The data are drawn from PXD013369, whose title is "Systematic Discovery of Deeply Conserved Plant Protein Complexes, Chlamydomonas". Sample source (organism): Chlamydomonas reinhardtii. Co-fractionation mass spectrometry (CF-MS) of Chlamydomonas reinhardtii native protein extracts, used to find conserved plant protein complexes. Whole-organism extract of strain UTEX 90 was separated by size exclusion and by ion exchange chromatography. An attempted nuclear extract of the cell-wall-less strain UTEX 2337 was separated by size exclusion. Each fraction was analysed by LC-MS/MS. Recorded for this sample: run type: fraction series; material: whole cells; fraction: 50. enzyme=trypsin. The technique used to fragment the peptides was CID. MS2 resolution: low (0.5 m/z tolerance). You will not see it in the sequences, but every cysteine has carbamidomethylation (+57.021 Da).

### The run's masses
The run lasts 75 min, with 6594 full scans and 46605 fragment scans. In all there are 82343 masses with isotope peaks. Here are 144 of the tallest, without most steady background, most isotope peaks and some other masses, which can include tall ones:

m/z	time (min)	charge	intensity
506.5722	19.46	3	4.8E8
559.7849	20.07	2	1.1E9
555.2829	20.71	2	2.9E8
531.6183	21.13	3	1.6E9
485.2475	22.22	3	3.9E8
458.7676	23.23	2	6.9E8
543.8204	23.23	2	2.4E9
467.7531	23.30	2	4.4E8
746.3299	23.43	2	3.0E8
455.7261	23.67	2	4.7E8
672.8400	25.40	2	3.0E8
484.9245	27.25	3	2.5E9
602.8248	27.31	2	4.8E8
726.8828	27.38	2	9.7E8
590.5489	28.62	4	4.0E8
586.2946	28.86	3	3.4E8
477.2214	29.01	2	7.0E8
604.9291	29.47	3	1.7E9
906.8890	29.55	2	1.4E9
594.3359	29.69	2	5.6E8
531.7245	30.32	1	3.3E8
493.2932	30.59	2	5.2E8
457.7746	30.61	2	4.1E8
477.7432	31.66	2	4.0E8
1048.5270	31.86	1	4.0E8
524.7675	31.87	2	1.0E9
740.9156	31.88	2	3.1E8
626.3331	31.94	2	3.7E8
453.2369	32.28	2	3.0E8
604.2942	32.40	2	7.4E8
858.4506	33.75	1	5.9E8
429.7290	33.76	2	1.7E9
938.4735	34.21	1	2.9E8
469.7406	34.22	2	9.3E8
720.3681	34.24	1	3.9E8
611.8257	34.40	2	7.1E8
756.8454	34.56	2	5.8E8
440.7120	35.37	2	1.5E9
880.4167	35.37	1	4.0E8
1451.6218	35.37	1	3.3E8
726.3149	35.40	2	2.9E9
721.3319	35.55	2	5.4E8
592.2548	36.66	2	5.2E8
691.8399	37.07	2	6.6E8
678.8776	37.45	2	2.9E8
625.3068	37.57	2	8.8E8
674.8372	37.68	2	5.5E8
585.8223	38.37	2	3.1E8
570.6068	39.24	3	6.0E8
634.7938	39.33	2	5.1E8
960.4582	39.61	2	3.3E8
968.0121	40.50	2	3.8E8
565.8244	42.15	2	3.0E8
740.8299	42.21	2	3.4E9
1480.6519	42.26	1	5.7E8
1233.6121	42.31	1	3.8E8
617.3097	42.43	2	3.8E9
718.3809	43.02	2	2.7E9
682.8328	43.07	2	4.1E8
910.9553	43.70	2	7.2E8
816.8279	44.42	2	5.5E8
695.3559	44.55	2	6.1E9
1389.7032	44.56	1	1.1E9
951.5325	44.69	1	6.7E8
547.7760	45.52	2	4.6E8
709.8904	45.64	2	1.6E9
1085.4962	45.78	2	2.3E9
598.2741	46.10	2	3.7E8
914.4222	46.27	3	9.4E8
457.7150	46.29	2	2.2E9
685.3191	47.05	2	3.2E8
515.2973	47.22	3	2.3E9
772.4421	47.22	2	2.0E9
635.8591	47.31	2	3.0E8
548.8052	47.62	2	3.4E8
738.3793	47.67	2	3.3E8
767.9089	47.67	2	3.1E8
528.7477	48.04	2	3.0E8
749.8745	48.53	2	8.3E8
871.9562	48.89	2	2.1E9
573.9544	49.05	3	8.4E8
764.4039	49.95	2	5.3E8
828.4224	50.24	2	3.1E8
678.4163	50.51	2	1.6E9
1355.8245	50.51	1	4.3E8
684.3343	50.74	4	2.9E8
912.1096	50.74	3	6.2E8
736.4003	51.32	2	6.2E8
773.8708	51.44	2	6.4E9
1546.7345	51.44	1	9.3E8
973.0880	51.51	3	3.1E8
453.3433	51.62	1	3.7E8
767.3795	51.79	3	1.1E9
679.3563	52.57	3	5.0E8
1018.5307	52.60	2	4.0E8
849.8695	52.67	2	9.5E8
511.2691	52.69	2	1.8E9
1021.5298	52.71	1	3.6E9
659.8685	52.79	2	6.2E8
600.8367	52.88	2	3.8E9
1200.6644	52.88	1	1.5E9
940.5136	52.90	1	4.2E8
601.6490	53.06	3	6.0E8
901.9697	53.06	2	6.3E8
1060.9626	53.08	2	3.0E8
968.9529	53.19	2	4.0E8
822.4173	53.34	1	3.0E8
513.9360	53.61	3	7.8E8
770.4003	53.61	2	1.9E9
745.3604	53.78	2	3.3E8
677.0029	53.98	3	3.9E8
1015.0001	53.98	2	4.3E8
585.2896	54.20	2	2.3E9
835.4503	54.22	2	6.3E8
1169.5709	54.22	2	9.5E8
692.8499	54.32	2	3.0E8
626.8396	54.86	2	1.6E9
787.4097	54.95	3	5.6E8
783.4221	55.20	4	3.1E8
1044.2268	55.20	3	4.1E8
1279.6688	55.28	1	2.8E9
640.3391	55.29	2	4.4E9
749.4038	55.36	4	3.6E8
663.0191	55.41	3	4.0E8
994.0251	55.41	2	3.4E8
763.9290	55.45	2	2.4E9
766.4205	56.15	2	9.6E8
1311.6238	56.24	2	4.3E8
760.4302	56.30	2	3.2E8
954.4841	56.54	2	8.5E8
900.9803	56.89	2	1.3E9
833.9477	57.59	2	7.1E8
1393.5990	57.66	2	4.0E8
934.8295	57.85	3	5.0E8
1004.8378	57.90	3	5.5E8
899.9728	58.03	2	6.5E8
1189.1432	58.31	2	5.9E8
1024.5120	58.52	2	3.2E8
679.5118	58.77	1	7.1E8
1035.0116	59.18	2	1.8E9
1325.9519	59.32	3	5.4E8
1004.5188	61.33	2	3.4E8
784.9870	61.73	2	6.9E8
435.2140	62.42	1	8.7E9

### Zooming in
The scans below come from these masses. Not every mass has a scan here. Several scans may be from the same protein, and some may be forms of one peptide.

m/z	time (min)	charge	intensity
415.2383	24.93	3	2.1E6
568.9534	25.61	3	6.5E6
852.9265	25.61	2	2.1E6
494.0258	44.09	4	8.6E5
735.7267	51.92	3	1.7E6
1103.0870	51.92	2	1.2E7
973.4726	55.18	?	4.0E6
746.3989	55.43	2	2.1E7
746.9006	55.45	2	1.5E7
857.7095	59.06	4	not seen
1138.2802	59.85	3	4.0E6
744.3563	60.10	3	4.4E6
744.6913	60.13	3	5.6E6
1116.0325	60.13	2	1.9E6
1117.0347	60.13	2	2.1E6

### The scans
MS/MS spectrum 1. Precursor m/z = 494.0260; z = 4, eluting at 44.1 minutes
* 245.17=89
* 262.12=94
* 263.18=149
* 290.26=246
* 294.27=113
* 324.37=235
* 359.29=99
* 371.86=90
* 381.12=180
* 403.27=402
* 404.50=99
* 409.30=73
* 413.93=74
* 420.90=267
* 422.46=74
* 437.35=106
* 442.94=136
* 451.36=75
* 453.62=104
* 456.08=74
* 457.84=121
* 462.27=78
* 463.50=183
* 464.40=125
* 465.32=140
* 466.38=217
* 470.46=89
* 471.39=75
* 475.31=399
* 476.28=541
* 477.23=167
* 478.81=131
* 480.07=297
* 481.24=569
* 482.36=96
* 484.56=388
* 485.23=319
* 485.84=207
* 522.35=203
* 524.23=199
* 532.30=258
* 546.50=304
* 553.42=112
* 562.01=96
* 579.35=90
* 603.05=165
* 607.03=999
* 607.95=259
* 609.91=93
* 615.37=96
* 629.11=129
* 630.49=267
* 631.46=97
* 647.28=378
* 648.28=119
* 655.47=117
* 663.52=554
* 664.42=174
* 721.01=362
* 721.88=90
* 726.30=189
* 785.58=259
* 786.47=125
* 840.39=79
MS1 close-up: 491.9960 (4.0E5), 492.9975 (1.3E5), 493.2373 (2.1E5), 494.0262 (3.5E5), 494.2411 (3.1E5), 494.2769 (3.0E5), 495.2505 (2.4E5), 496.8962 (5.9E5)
Proposed peptide: LKMEITSKPLALDEIDR picked at isotope +1
Reliability: almost certain, 99%
Peak assignments: 290.26: y2 | 324.37: y5^2+ | 403.27: y3 | 466.38: b8^2+ | 481.24: b13^3+ | 485.23: b4-NH3 or y13-H2O^3+ | 532.30: y4 | 607.03: b11^2+ | 615.37: b5 | 629.11: y11^2+ | 647.28: y5 | 648.28: y5 M+1 | 663.52: b12^2+ | 721.01: b13^2+ | 785.58: b14^2+ or b7-H2O

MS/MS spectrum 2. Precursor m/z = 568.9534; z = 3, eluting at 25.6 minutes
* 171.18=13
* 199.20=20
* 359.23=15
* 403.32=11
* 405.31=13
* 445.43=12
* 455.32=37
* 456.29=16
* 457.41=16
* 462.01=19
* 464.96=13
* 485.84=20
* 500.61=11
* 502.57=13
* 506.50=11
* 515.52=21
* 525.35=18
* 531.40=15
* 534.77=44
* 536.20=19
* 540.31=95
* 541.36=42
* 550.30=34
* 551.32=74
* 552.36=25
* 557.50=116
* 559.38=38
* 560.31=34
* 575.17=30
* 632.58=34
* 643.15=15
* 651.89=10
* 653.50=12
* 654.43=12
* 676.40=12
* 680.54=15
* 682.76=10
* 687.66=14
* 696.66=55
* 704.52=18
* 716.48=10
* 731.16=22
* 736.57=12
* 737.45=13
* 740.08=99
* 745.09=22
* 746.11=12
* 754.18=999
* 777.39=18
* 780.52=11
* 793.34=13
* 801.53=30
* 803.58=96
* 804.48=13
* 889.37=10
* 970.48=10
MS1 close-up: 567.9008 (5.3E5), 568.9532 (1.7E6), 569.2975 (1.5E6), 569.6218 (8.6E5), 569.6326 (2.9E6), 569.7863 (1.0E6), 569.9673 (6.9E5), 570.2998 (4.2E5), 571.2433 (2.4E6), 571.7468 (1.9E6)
Proposed peptide: VVDQDPEGKYEALNK
Reliability: almost certain, 99%
Peak assignments: 540.31: b5-NH3 | 541.36: b5-NH3 M+1 | 557.50: b10-H2O^2+ or b5 | 575.17: y10^2+ | 632.58: y11^2+ | 696.66: y12^2+ | 745.09: y13-H2O^2+ | 754.18: y13^2+ | 803.58: y14^2+

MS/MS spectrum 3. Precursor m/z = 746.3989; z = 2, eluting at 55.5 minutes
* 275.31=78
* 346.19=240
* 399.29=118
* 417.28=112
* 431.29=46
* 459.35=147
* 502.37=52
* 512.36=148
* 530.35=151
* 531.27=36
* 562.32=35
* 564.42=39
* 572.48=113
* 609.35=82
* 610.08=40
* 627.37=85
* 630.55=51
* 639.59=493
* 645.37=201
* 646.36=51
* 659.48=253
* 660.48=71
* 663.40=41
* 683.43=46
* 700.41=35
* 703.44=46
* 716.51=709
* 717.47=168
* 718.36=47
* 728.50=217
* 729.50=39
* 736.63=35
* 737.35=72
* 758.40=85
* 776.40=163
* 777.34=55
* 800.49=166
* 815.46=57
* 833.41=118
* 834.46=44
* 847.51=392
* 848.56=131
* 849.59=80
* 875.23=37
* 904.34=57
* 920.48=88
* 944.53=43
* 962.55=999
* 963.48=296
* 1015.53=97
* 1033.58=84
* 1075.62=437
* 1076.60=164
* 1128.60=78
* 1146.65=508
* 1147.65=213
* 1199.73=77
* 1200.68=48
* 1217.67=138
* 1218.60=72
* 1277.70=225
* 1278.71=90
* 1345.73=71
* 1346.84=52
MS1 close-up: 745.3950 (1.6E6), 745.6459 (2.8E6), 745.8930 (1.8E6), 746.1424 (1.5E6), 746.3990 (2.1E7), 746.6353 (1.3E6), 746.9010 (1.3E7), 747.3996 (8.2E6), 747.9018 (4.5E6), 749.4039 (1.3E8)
Proposed peptide: TLMALDMGSLIAGAK
Reliability: almost certain, 99%
Peak assignments: 275.31: y3 | 346.19: b3 or y4 | 399.29: b4-H2O | 417.28: b4 | 459.35: y5 | 502.37: a5 | 512.36: b5-H2O | 530.35: b5 | 531.27: b5 M+1 | 572.48: y6 | 627.37: b6-H2O | 639.59: y13^2+ | 645.37: b6 | 646.36: b6 M+1 | 659.48: y7 | 660.48: y7 M+1 | 716.51: y8 | 717.47: y8 M+1 | 737.35: p-H2O^2+ | 758.40: b7-H2O | 776.40: b7 | 777.34: b7 M+1 | 815.46: b8-H2O | 833.41: b8 | 834.46: b8 M+1 | 847.51: y9 | 848.56: y9 M+1 | 920.48: b9 | 944.53: y10-H2O | 962.55: y10 | 963.48: y10 M+1 | 1015.53: b10-H2O | 1033.58: b10 | 1075.62: y11 | 1076.60: y11 M+1 | 1146.65: y12 | 1147.65: y12 M+1 | 1199.73: b12-H2O | 1217.67: b12 | 1218.60: b12 M+1 | 1277.70: y13 | 1278.71: y13 M+1 | 1345.73: b14 | 1346.84: b14 M+1

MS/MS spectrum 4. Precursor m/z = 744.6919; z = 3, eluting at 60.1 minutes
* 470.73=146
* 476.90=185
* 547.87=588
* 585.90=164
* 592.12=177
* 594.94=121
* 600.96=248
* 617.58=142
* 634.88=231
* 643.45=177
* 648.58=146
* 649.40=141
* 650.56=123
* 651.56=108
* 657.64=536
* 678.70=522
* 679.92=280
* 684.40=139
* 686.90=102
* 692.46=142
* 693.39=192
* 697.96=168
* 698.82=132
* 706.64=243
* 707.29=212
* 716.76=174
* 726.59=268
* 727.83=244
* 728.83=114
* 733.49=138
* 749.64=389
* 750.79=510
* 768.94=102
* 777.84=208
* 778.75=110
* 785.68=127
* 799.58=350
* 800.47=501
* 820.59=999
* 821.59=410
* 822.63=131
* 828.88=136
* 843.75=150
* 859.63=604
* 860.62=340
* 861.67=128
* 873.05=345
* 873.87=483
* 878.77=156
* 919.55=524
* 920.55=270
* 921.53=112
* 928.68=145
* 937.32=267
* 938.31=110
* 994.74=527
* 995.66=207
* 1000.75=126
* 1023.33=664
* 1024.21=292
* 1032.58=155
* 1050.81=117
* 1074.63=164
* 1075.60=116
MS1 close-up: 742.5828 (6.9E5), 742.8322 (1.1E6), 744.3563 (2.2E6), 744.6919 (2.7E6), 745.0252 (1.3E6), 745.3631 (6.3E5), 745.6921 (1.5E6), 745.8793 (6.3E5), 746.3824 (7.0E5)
Proposed peptide: WGDQFVSIEHLVAAMAEDGR picked at isotope +1
Reliability: almost certain, 98%
Peak assignments: 678.70: y6 | 706.64: y13^2+ or b12^2+ | 733.49: b6 | 749.64: y7 | 777.84: b14^2+ | 799.58: y15^2+ | 820.59: y8 or b7 | 873.05: y16^2+ | 878.77: b16^2+ | 919.55: y9 | 920.55: y9 M+1 | 937.32: y17^2+ | 994.74: y18^2+ | 1000.75: b18^2+ | 1023.33: y19^2+ | 1032.58: y10

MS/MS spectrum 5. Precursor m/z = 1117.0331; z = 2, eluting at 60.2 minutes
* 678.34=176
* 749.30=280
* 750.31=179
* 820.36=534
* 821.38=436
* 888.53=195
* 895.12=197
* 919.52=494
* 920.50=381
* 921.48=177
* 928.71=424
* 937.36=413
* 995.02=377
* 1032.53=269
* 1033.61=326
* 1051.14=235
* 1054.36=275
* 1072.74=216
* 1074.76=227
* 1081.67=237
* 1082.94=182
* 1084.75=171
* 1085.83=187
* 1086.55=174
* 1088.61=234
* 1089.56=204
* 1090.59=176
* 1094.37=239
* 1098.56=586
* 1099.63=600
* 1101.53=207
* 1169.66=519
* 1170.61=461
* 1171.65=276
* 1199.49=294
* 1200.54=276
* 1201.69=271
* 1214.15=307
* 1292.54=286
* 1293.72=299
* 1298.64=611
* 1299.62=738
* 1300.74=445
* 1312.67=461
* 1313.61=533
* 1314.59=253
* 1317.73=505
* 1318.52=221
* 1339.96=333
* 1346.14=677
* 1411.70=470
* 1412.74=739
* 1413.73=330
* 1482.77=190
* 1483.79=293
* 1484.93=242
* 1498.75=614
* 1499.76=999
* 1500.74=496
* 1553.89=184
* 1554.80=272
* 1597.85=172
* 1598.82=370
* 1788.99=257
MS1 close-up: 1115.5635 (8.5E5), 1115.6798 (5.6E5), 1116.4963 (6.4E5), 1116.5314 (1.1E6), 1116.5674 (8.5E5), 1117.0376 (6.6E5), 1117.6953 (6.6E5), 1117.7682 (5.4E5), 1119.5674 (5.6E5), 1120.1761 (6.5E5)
Proposed peptide: WGDQFVSIEHLVAAMAEDGR picked at isotope +2
Reliability: more likely than not, 80%
Next best: WGDQ(+0.98)FVSIEHLVAAMAEDGR picked at isotope +1 - less likely, 20%
Deamidation and a 13C precursor both add about 1 Da.
Peak assignments for the leading candidate: 678.34: y6 | 749.30: y7 | 820.36: y8 or b7 | 919.52: y9 | 1032.53: y10 | 1169.66: y11 | 1170.61: y11 M+1 | 1199.49: b10 | 1200.54: b10 M+1 | 1298.64: y12 | 1312.67: b11 | 1411.70: y13 | 1482.77: b13 | 1498.75: y14 | 1553.89: b14 | 1597.85: y15

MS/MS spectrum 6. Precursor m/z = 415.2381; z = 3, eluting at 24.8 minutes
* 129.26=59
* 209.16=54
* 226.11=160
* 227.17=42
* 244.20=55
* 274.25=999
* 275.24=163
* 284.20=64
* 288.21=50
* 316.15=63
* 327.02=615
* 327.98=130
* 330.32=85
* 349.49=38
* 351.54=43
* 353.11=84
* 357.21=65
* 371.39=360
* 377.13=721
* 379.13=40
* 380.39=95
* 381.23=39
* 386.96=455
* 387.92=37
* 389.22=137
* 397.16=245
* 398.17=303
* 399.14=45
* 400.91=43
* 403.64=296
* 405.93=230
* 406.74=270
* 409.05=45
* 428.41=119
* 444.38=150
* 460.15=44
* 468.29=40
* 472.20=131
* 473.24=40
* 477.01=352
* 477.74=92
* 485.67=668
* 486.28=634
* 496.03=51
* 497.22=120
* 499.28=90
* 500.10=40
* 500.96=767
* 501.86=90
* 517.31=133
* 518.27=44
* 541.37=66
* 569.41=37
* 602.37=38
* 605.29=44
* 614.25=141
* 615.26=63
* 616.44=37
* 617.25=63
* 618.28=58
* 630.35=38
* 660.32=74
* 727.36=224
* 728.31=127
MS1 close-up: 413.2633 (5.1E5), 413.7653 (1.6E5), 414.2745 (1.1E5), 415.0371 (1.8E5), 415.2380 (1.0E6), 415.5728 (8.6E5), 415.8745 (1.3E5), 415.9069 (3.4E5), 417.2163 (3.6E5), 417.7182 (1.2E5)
Proposed peptide: DKLDAAIKDVR
Reliability: almost certain, 99%
Peak assignments: 226.11: b2-H2O | 244.20: b2 | 274.25: y2 | 357.21: b3 | 377.13: y10^3+ | 386.96: y7^2+ | 389.22: y3 | 428.41: b8^2+ | 444.38: y8^2+ | 472.20: b4 | 473.24: b4 M+1 | 485.67: b9^2+ | 499.28: y4-H2O | 500.10: y4-H2O M+1 | 500.96: y9^2+ | 517.31: y4 | 518.27: y4 M+1 | 614.25: b6 | 615.26: b6 M+1 | 630.35: y5 | 727.36: b7 | 728.31: b7 M+1

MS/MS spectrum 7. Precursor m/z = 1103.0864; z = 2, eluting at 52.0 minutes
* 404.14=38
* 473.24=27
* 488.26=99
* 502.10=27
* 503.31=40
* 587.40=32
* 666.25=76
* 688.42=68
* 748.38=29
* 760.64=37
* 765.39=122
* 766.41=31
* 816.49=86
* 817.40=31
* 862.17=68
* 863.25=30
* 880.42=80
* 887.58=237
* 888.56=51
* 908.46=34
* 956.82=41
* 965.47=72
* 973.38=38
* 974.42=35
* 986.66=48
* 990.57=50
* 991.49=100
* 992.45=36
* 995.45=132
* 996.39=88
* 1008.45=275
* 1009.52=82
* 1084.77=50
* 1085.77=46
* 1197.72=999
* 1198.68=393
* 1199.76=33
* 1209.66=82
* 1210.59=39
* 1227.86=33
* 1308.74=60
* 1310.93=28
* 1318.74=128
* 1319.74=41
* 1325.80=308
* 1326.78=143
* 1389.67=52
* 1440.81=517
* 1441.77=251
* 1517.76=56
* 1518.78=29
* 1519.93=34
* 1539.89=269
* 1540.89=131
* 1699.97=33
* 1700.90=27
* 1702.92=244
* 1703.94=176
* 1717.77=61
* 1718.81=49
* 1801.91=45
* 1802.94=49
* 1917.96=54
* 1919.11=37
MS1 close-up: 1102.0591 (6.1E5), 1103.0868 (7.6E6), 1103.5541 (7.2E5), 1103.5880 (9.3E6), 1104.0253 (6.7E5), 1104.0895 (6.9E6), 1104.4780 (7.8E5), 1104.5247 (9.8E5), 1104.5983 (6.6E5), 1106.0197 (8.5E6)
Proposed peptide: FQQVYVDQPNVAQTVSILR
Reliability: almost certain, 99%
Peak assignments: 404.14: b3 | 488.26: y4 | 503.31: b4 | 587.40: y5 | 666.25: b5 | 688.42: y6 | 748.38: b6-NH3 | 765.39: b6 | 766.41: b6 M+1 | 816.49: y7 | 817.40: y7 M+1 | 880.42: b7 | 887.58: y8 | 888.56: y8 M+1 | 965.47: y17^2+ | 986.66: y9 | 990.57: b8-H2O | 991.49: b8-NH3 | 992.45: b8-NH3 M+1 | 1008.45: b8 | 1009.52: b8 M+1 | 1197.72: y11 | 1198.68: y11 M+1 | 1308.74: y12-NH3 | 1318.74: b11 | 1319.74: b11 M+1 | 1325.80: y12 | 1326.78: y12 M+1 | 1389.67: b12 | 1440.81: y13 | 1441.77: y13 M+1 | 1517.76: b13 | 1518.78: b13 M+1 | 1539.89: y14 | 1540.89: y14 M+1 | 1699.97: b15-H2O | 1702.92: y15 | 1703.94: y15 M+1 | 1717.77: b15 | 1718.81: b15 M+1 | 1801.91: y16 | 1802.94: y16 M+1 | 1917.96: b17 | 1919.11: b17 M+1

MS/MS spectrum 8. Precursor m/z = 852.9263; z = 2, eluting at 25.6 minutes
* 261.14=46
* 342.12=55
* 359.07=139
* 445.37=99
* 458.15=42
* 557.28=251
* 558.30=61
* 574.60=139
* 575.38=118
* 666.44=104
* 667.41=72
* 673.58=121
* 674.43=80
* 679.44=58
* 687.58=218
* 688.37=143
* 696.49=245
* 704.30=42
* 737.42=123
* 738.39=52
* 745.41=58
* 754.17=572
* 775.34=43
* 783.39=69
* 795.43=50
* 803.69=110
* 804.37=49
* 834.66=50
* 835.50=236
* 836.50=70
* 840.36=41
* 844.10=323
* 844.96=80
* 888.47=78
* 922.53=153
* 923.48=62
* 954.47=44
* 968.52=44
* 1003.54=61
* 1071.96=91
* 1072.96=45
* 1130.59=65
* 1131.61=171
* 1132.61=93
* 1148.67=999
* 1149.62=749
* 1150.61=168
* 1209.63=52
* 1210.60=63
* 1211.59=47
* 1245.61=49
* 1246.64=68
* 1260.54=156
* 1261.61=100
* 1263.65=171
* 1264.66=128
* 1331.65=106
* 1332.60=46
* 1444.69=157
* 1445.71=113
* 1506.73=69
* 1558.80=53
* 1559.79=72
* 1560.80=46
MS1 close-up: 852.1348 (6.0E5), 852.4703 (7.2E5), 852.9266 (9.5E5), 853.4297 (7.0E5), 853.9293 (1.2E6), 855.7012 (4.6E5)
Same neutral mass as scan 2, in a different charge state and at about the same time. Shared peaks include that scan's y12^2+, y13^2+ and y14^2+.
Proposed peptide: VVDQDPEGKYEALNK
Reliability: almost certain, 99%
Peak assignments: 261.14: y2 | 445.37: y4 | 557.28: b5 | 558.30: b5 M+1 | 666.44: b12^2+ | 687.58: y12-H2O^2+ | 696.49: y12^2+ | 737.42: y6 | 738.39: y6 M+1 | 754.17: y13^2+ | 783.39: b7 | 803.69: y14^2+ | 840.36: b8 | 844.10: p-H2O^2+ | 922.53: y8 | 923.48: y8 M+1 | 968.52: b9 | 1130.59: y10-H2O | 1131.61: b10 | 1132.61: b10 M+1 | 1148.67: y10 | 1149.62: y10 M+1 | 1245.61: y11-H2O | 1246.64: y11-NH3 | 1260.54: b11 | 1261.61: b11 M+1 | 1263.65: y11 | 1264.66: y11 M+1 | 1331.65: b12 | 1332.60: b12 M+1 | 1444.69: b13 | 1445.71: b13 M+1 | 1506.73: y13 | 1558.80: b14

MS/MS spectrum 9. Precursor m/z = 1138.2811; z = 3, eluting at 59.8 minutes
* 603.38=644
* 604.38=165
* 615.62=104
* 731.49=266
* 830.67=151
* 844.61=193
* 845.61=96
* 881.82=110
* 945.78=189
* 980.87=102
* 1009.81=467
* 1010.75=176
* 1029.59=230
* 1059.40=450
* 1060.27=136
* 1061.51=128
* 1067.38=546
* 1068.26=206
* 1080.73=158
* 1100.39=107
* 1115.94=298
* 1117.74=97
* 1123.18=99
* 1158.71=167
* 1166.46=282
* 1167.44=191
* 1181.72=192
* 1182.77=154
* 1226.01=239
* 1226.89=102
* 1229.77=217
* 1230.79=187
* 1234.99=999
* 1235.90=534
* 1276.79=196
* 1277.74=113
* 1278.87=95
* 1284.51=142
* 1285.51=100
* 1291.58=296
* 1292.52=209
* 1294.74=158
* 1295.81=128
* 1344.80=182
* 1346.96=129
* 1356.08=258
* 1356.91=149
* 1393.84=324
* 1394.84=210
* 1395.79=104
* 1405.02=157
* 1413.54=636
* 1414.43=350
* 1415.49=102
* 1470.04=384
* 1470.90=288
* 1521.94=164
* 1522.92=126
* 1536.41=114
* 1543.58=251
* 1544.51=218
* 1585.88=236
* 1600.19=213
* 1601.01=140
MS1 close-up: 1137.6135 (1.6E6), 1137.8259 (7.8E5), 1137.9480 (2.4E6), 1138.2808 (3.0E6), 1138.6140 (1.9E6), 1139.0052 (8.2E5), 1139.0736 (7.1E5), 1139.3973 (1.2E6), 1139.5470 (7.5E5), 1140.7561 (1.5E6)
Proposed peptide: IVLFIDEIHTIVGAGATGGAMDASNLLKPMLSR picked at isotope +2
Reliability: highly likely, 95%
Peak assignments: 603.38: y5 | 604.38: y5 M+1 | 615.62: y11^2+ | 731.49: y6 | 844.61: y7 | 845.61: y7 M+1 | 881.82: y17^2+ | 945.78: y19^2+ | 1009.81: y21^2+ | 1029.59: y30^3+ | 1059.40: y22^2+ | 1067.38: y31^3+ | 1080.73: b9 | 1115.94: y23^2+ | 1158.71: y10 | 1166.46: y24^2+ | 1181.72: b10 | 1182.77: b10 M+1 | 1229.77: y11 | 1230.79: y11 M+1 | 1234.99: y25^2+ | 1276.79: b11-H2O | 1277.74: b11-H2O M+1 | 1284.51: b26^2+ | 1291.58: y26^2+ | 1294.74: b11 | 1295.81: b11 M+1 | 1344.80: y12 | 1356.08: y27^2+ | 1393.84: b12 | 1394.84: b12 M+1 | 1405.02: b28^2+ | 1413.54: y28^2+ | 1470.04: y29^2+ | 1521.94: b14 | 1522.92: b14 M+1 | 1543.58: y30^2+ | 1585.88: y15-H2O | 1600.19: y31^2+

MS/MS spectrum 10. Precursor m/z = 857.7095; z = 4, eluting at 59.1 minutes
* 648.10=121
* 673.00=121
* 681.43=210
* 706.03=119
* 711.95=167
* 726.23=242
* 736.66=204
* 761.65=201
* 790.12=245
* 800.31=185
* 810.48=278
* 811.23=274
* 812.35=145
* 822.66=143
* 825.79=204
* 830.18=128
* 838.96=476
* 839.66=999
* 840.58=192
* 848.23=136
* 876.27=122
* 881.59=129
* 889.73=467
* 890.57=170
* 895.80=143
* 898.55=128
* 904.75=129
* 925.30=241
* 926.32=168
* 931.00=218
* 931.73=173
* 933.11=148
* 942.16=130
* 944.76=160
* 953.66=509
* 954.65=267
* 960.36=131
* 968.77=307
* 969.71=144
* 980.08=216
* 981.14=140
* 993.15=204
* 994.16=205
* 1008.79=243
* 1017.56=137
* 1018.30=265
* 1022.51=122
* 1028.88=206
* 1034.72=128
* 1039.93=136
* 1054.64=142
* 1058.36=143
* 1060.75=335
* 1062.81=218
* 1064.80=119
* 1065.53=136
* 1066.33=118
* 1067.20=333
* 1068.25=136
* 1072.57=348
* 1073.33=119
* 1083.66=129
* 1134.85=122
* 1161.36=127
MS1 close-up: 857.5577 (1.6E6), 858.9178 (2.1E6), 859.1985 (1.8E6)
Proposed peptide: IVLFIDEIHTIVGAGATGGAM(+15.99)DASNLLKPMLSR picked at isotope +1
Reliability: more likely than not, 65%
Next best: IVLFIDEIHTIVGAGATGGAMDASNLLKPM(+15.99)LSR picked at isotope +1 - less likely, 30%
The fragments leave the site open.
Peak assignments for the leading candidate: 790.12: b15^2+ | 838.96: y16^2+ | 876.27: b17^2+ | 889.73: y17^2+ | 904.75: b18^2+ | 933.11: b19^2+ | 953.66: y19^2+ | 968.77: b20^2+ | 1017.56: y21^2+ | 1067.20: y22^2+ | 1072.57: y31^3+

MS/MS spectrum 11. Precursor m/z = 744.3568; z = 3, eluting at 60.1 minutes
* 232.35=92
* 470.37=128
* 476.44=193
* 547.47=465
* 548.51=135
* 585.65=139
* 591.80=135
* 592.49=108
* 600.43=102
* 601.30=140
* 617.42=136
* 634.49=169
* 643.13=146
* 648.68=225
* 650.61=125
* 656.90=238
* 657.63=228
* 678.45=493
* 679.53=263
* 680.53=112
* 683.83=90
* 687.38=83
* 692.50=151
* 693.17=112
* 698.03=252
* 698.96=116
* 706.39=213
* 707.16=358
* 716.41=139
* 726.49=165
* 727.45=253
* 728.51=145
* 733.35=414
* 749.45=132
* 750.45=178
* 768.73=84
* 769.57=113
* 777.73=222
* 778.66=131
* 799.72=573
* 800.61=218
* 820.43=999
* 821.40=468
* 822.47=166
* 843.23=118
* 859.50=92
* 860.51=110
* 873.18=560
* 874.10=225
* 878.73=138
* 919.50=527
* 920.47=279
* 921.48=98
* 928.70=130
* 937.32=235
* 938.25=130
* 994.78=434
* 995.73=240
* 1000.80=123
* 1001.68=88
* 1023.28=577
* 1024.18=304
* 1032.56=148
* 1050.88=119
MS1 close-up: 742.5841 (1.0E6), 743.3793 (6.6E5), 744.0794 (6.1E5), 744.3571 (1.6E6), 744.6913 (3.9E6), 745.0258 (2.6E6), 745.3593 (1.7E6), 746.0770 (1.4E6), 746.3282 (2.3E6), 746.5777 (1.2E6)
Proposed peptide: WGDQFVSIEHLVAAMAEDGR
Reliability: almost certain, 99%
Peak assignments: 547.47: y5 | 548.51: y5 M+1 | 585.65: y11^2+ | 600.43: b10^2+ | 656.90: b11^2+ | 678.45: y6 | 679.53: y6 M+1 | 706.39: y13^2+ or b12^2+ | 716.41: b6-NH3 | 733.35: b6 | 749.45: y7 | 777.73: b14^2+ | 799.72: y15^2+ | 820.43: y8 or b7 | 843.23: b15^2+ | 873.18: y16^2+ | 878.73: b16^2+ | 919.50: y9 | 920.47: y9 M+1 | 937.32: y17^2+ | 994.78: y18^2+ | 1000.80: b18^2+ | 1023.28: y19^2+ | 1032.56: y10

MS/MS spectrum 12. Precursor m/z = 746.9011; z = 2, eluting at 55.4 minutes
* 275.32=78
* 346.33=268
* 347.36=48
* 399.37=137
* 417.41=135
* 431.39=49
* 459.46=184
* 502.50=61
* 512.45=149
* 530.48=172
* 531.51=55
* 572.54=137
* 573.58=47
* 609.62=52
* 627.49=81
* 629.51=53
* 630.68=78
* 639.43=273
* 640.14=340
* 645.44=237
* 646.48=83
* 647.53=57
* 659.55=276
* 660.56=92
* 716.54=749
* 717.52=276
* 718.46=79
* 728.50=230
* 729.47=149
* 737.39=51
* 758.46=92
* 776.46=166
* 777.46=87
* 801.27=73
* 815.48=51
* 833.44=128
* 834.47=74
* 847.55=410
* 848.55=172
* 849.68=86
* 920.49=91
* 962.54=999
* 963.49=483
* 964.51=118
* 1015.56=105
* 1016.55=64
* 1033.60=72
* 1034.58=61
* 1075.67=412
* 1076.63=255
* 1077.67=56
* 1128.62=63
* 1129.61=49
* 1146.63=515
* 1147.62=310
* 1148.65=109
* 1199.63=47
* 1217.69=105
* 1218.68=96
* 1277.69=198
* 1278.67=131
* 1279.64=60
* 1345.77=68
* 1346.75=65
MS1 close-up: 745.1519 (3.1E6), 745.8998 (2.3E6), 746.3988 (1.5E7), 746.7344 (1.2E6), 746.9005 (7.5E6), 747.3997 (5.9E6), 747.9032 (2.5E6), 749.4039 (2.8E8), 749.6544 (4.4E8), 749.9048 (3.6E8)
Proposed peptide: TLMALDMGSLIAGAK picked at isotope +1
Reliability: almost certain, 99%
Peak assignments: 275.32: y3 | 346.33: y4 or b3 | 399.37: b4-H2O | 417.41: b4 | 459.46: y5 | 502.50: a5 | 512.45: b5-H2O | 530.48: b5 | 531.51: b5 M+1 | 572.54: y6 | 573.58: y6 M+1 | 627.49: b6-H2O | 639.43: y13^2+ | 645.44: b6 | 646.48: b6 M+1 | 659.55: y7 | 660.56: y7 M+1 | 716.54: y8 | 717.52: y8 M+1 | 758.46: b7-H2O | 776.46: b7 | 777.46: b7 M+1 | 815.48: b8-H2O | 833.44: b8 | 834.47: b8 M+1 | 847.55: y9 | 848.55: y9 M+1 | 920.49: b9 | 962.54: y10 | 963.49: y10 M+1 | 1015.56: b10-H2O | 1016.55: b10-H2O M+1 | 1033.60: b10 | 1075.67: y11 | 1076.63: y11 M+1 | 1146.63: y12 | 1147.62: y12 M+1 | 1199.63: b12-H2O | 1217.69: b12 | 1218.68: b12 M+1 | 1277.69: y13 | 1278.67: y13 M+1 | 1345.77: b14 | 1346.75: b14 M+1

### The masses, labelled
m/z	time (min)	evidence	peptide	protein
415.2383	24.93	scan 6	DKLDAAIKDVR	Clp R domain-containing protein (A0A2K3E193)
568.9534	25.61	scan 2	VVDQDPEGKYEALNK	Clp R domain-containing protein (A0A2K3E193)
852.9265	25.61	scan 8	VVDQDPEGKYEALNK	Clp R domain-containing protein (A0A2K3E193)
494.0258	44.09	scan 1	LKMEITSKPLALDEIDR picked at isotope +1	Clp R domain-containing protein (A0A2K3E193)
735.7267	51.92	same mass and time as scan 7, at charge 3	FQQVYVDQPNVAQTVSILR	Clp R domain-containing protein (A0A2K3E193)
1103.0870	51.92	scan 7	FQQVYVDQPNVAQTVSILR	Clp R domain-containing protein (A0A2K3E193)
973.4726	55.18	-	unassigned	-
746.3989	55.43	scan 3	TLMALDMGSLIAGAK	Clp R domain-containing protein (A0A2K3E193)
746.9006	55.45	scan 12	TLMALDMGSLIAGAK picked at isotope +1	Clp R domain-containing protein (A0A2K3E193)
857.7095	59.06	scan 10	IVLFIDEIHTIVGAGATGGAM(+15.99)DASNLLKPMLSR picked at isotope +1 (site uncertain)	Clp R domain-containing protein (A0A2K3E193)
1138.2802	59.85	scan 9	IVLFIDEIHTIVGAGATGGAMDASNLLKPMLSR picked at isotope +2	Clp R domain-containing protein (A0A2K3E193)
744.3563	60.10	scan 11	WGDQFVSIEHLVAAMAEDGR	Clp R domain-containing protein (A0A2K3E193)
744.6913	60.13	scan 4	WGDQFVSIEHLVAAMAEDGR picked at isotope +1	Clp R domain-containing protein (A0A2K3E193)
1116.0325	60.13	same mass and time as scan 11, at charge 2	WGDQFVSIEHLVAAMAEDGR	Clp R domain-containing protein (A0A2K3E193)
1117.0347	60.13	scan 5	WGDQFVSIEHLVAAMAEDGR picked at isotope +2 (uncertain)	Clp R domain-containing protein (A0A2K3E193)

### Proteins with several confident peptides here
- Scans 1, 2, 3, 4, 5, 6, 7, 8, 9, 10, 11 and 12: 7 peptides of Clp R domain-containing protein (CHLRE_02g090850v5, A0A2K3E193). These scans cover residues 198-217, 231-241, 246-260, 333-347, 370-402, 430-448 and 498-514 of its 1012 residues.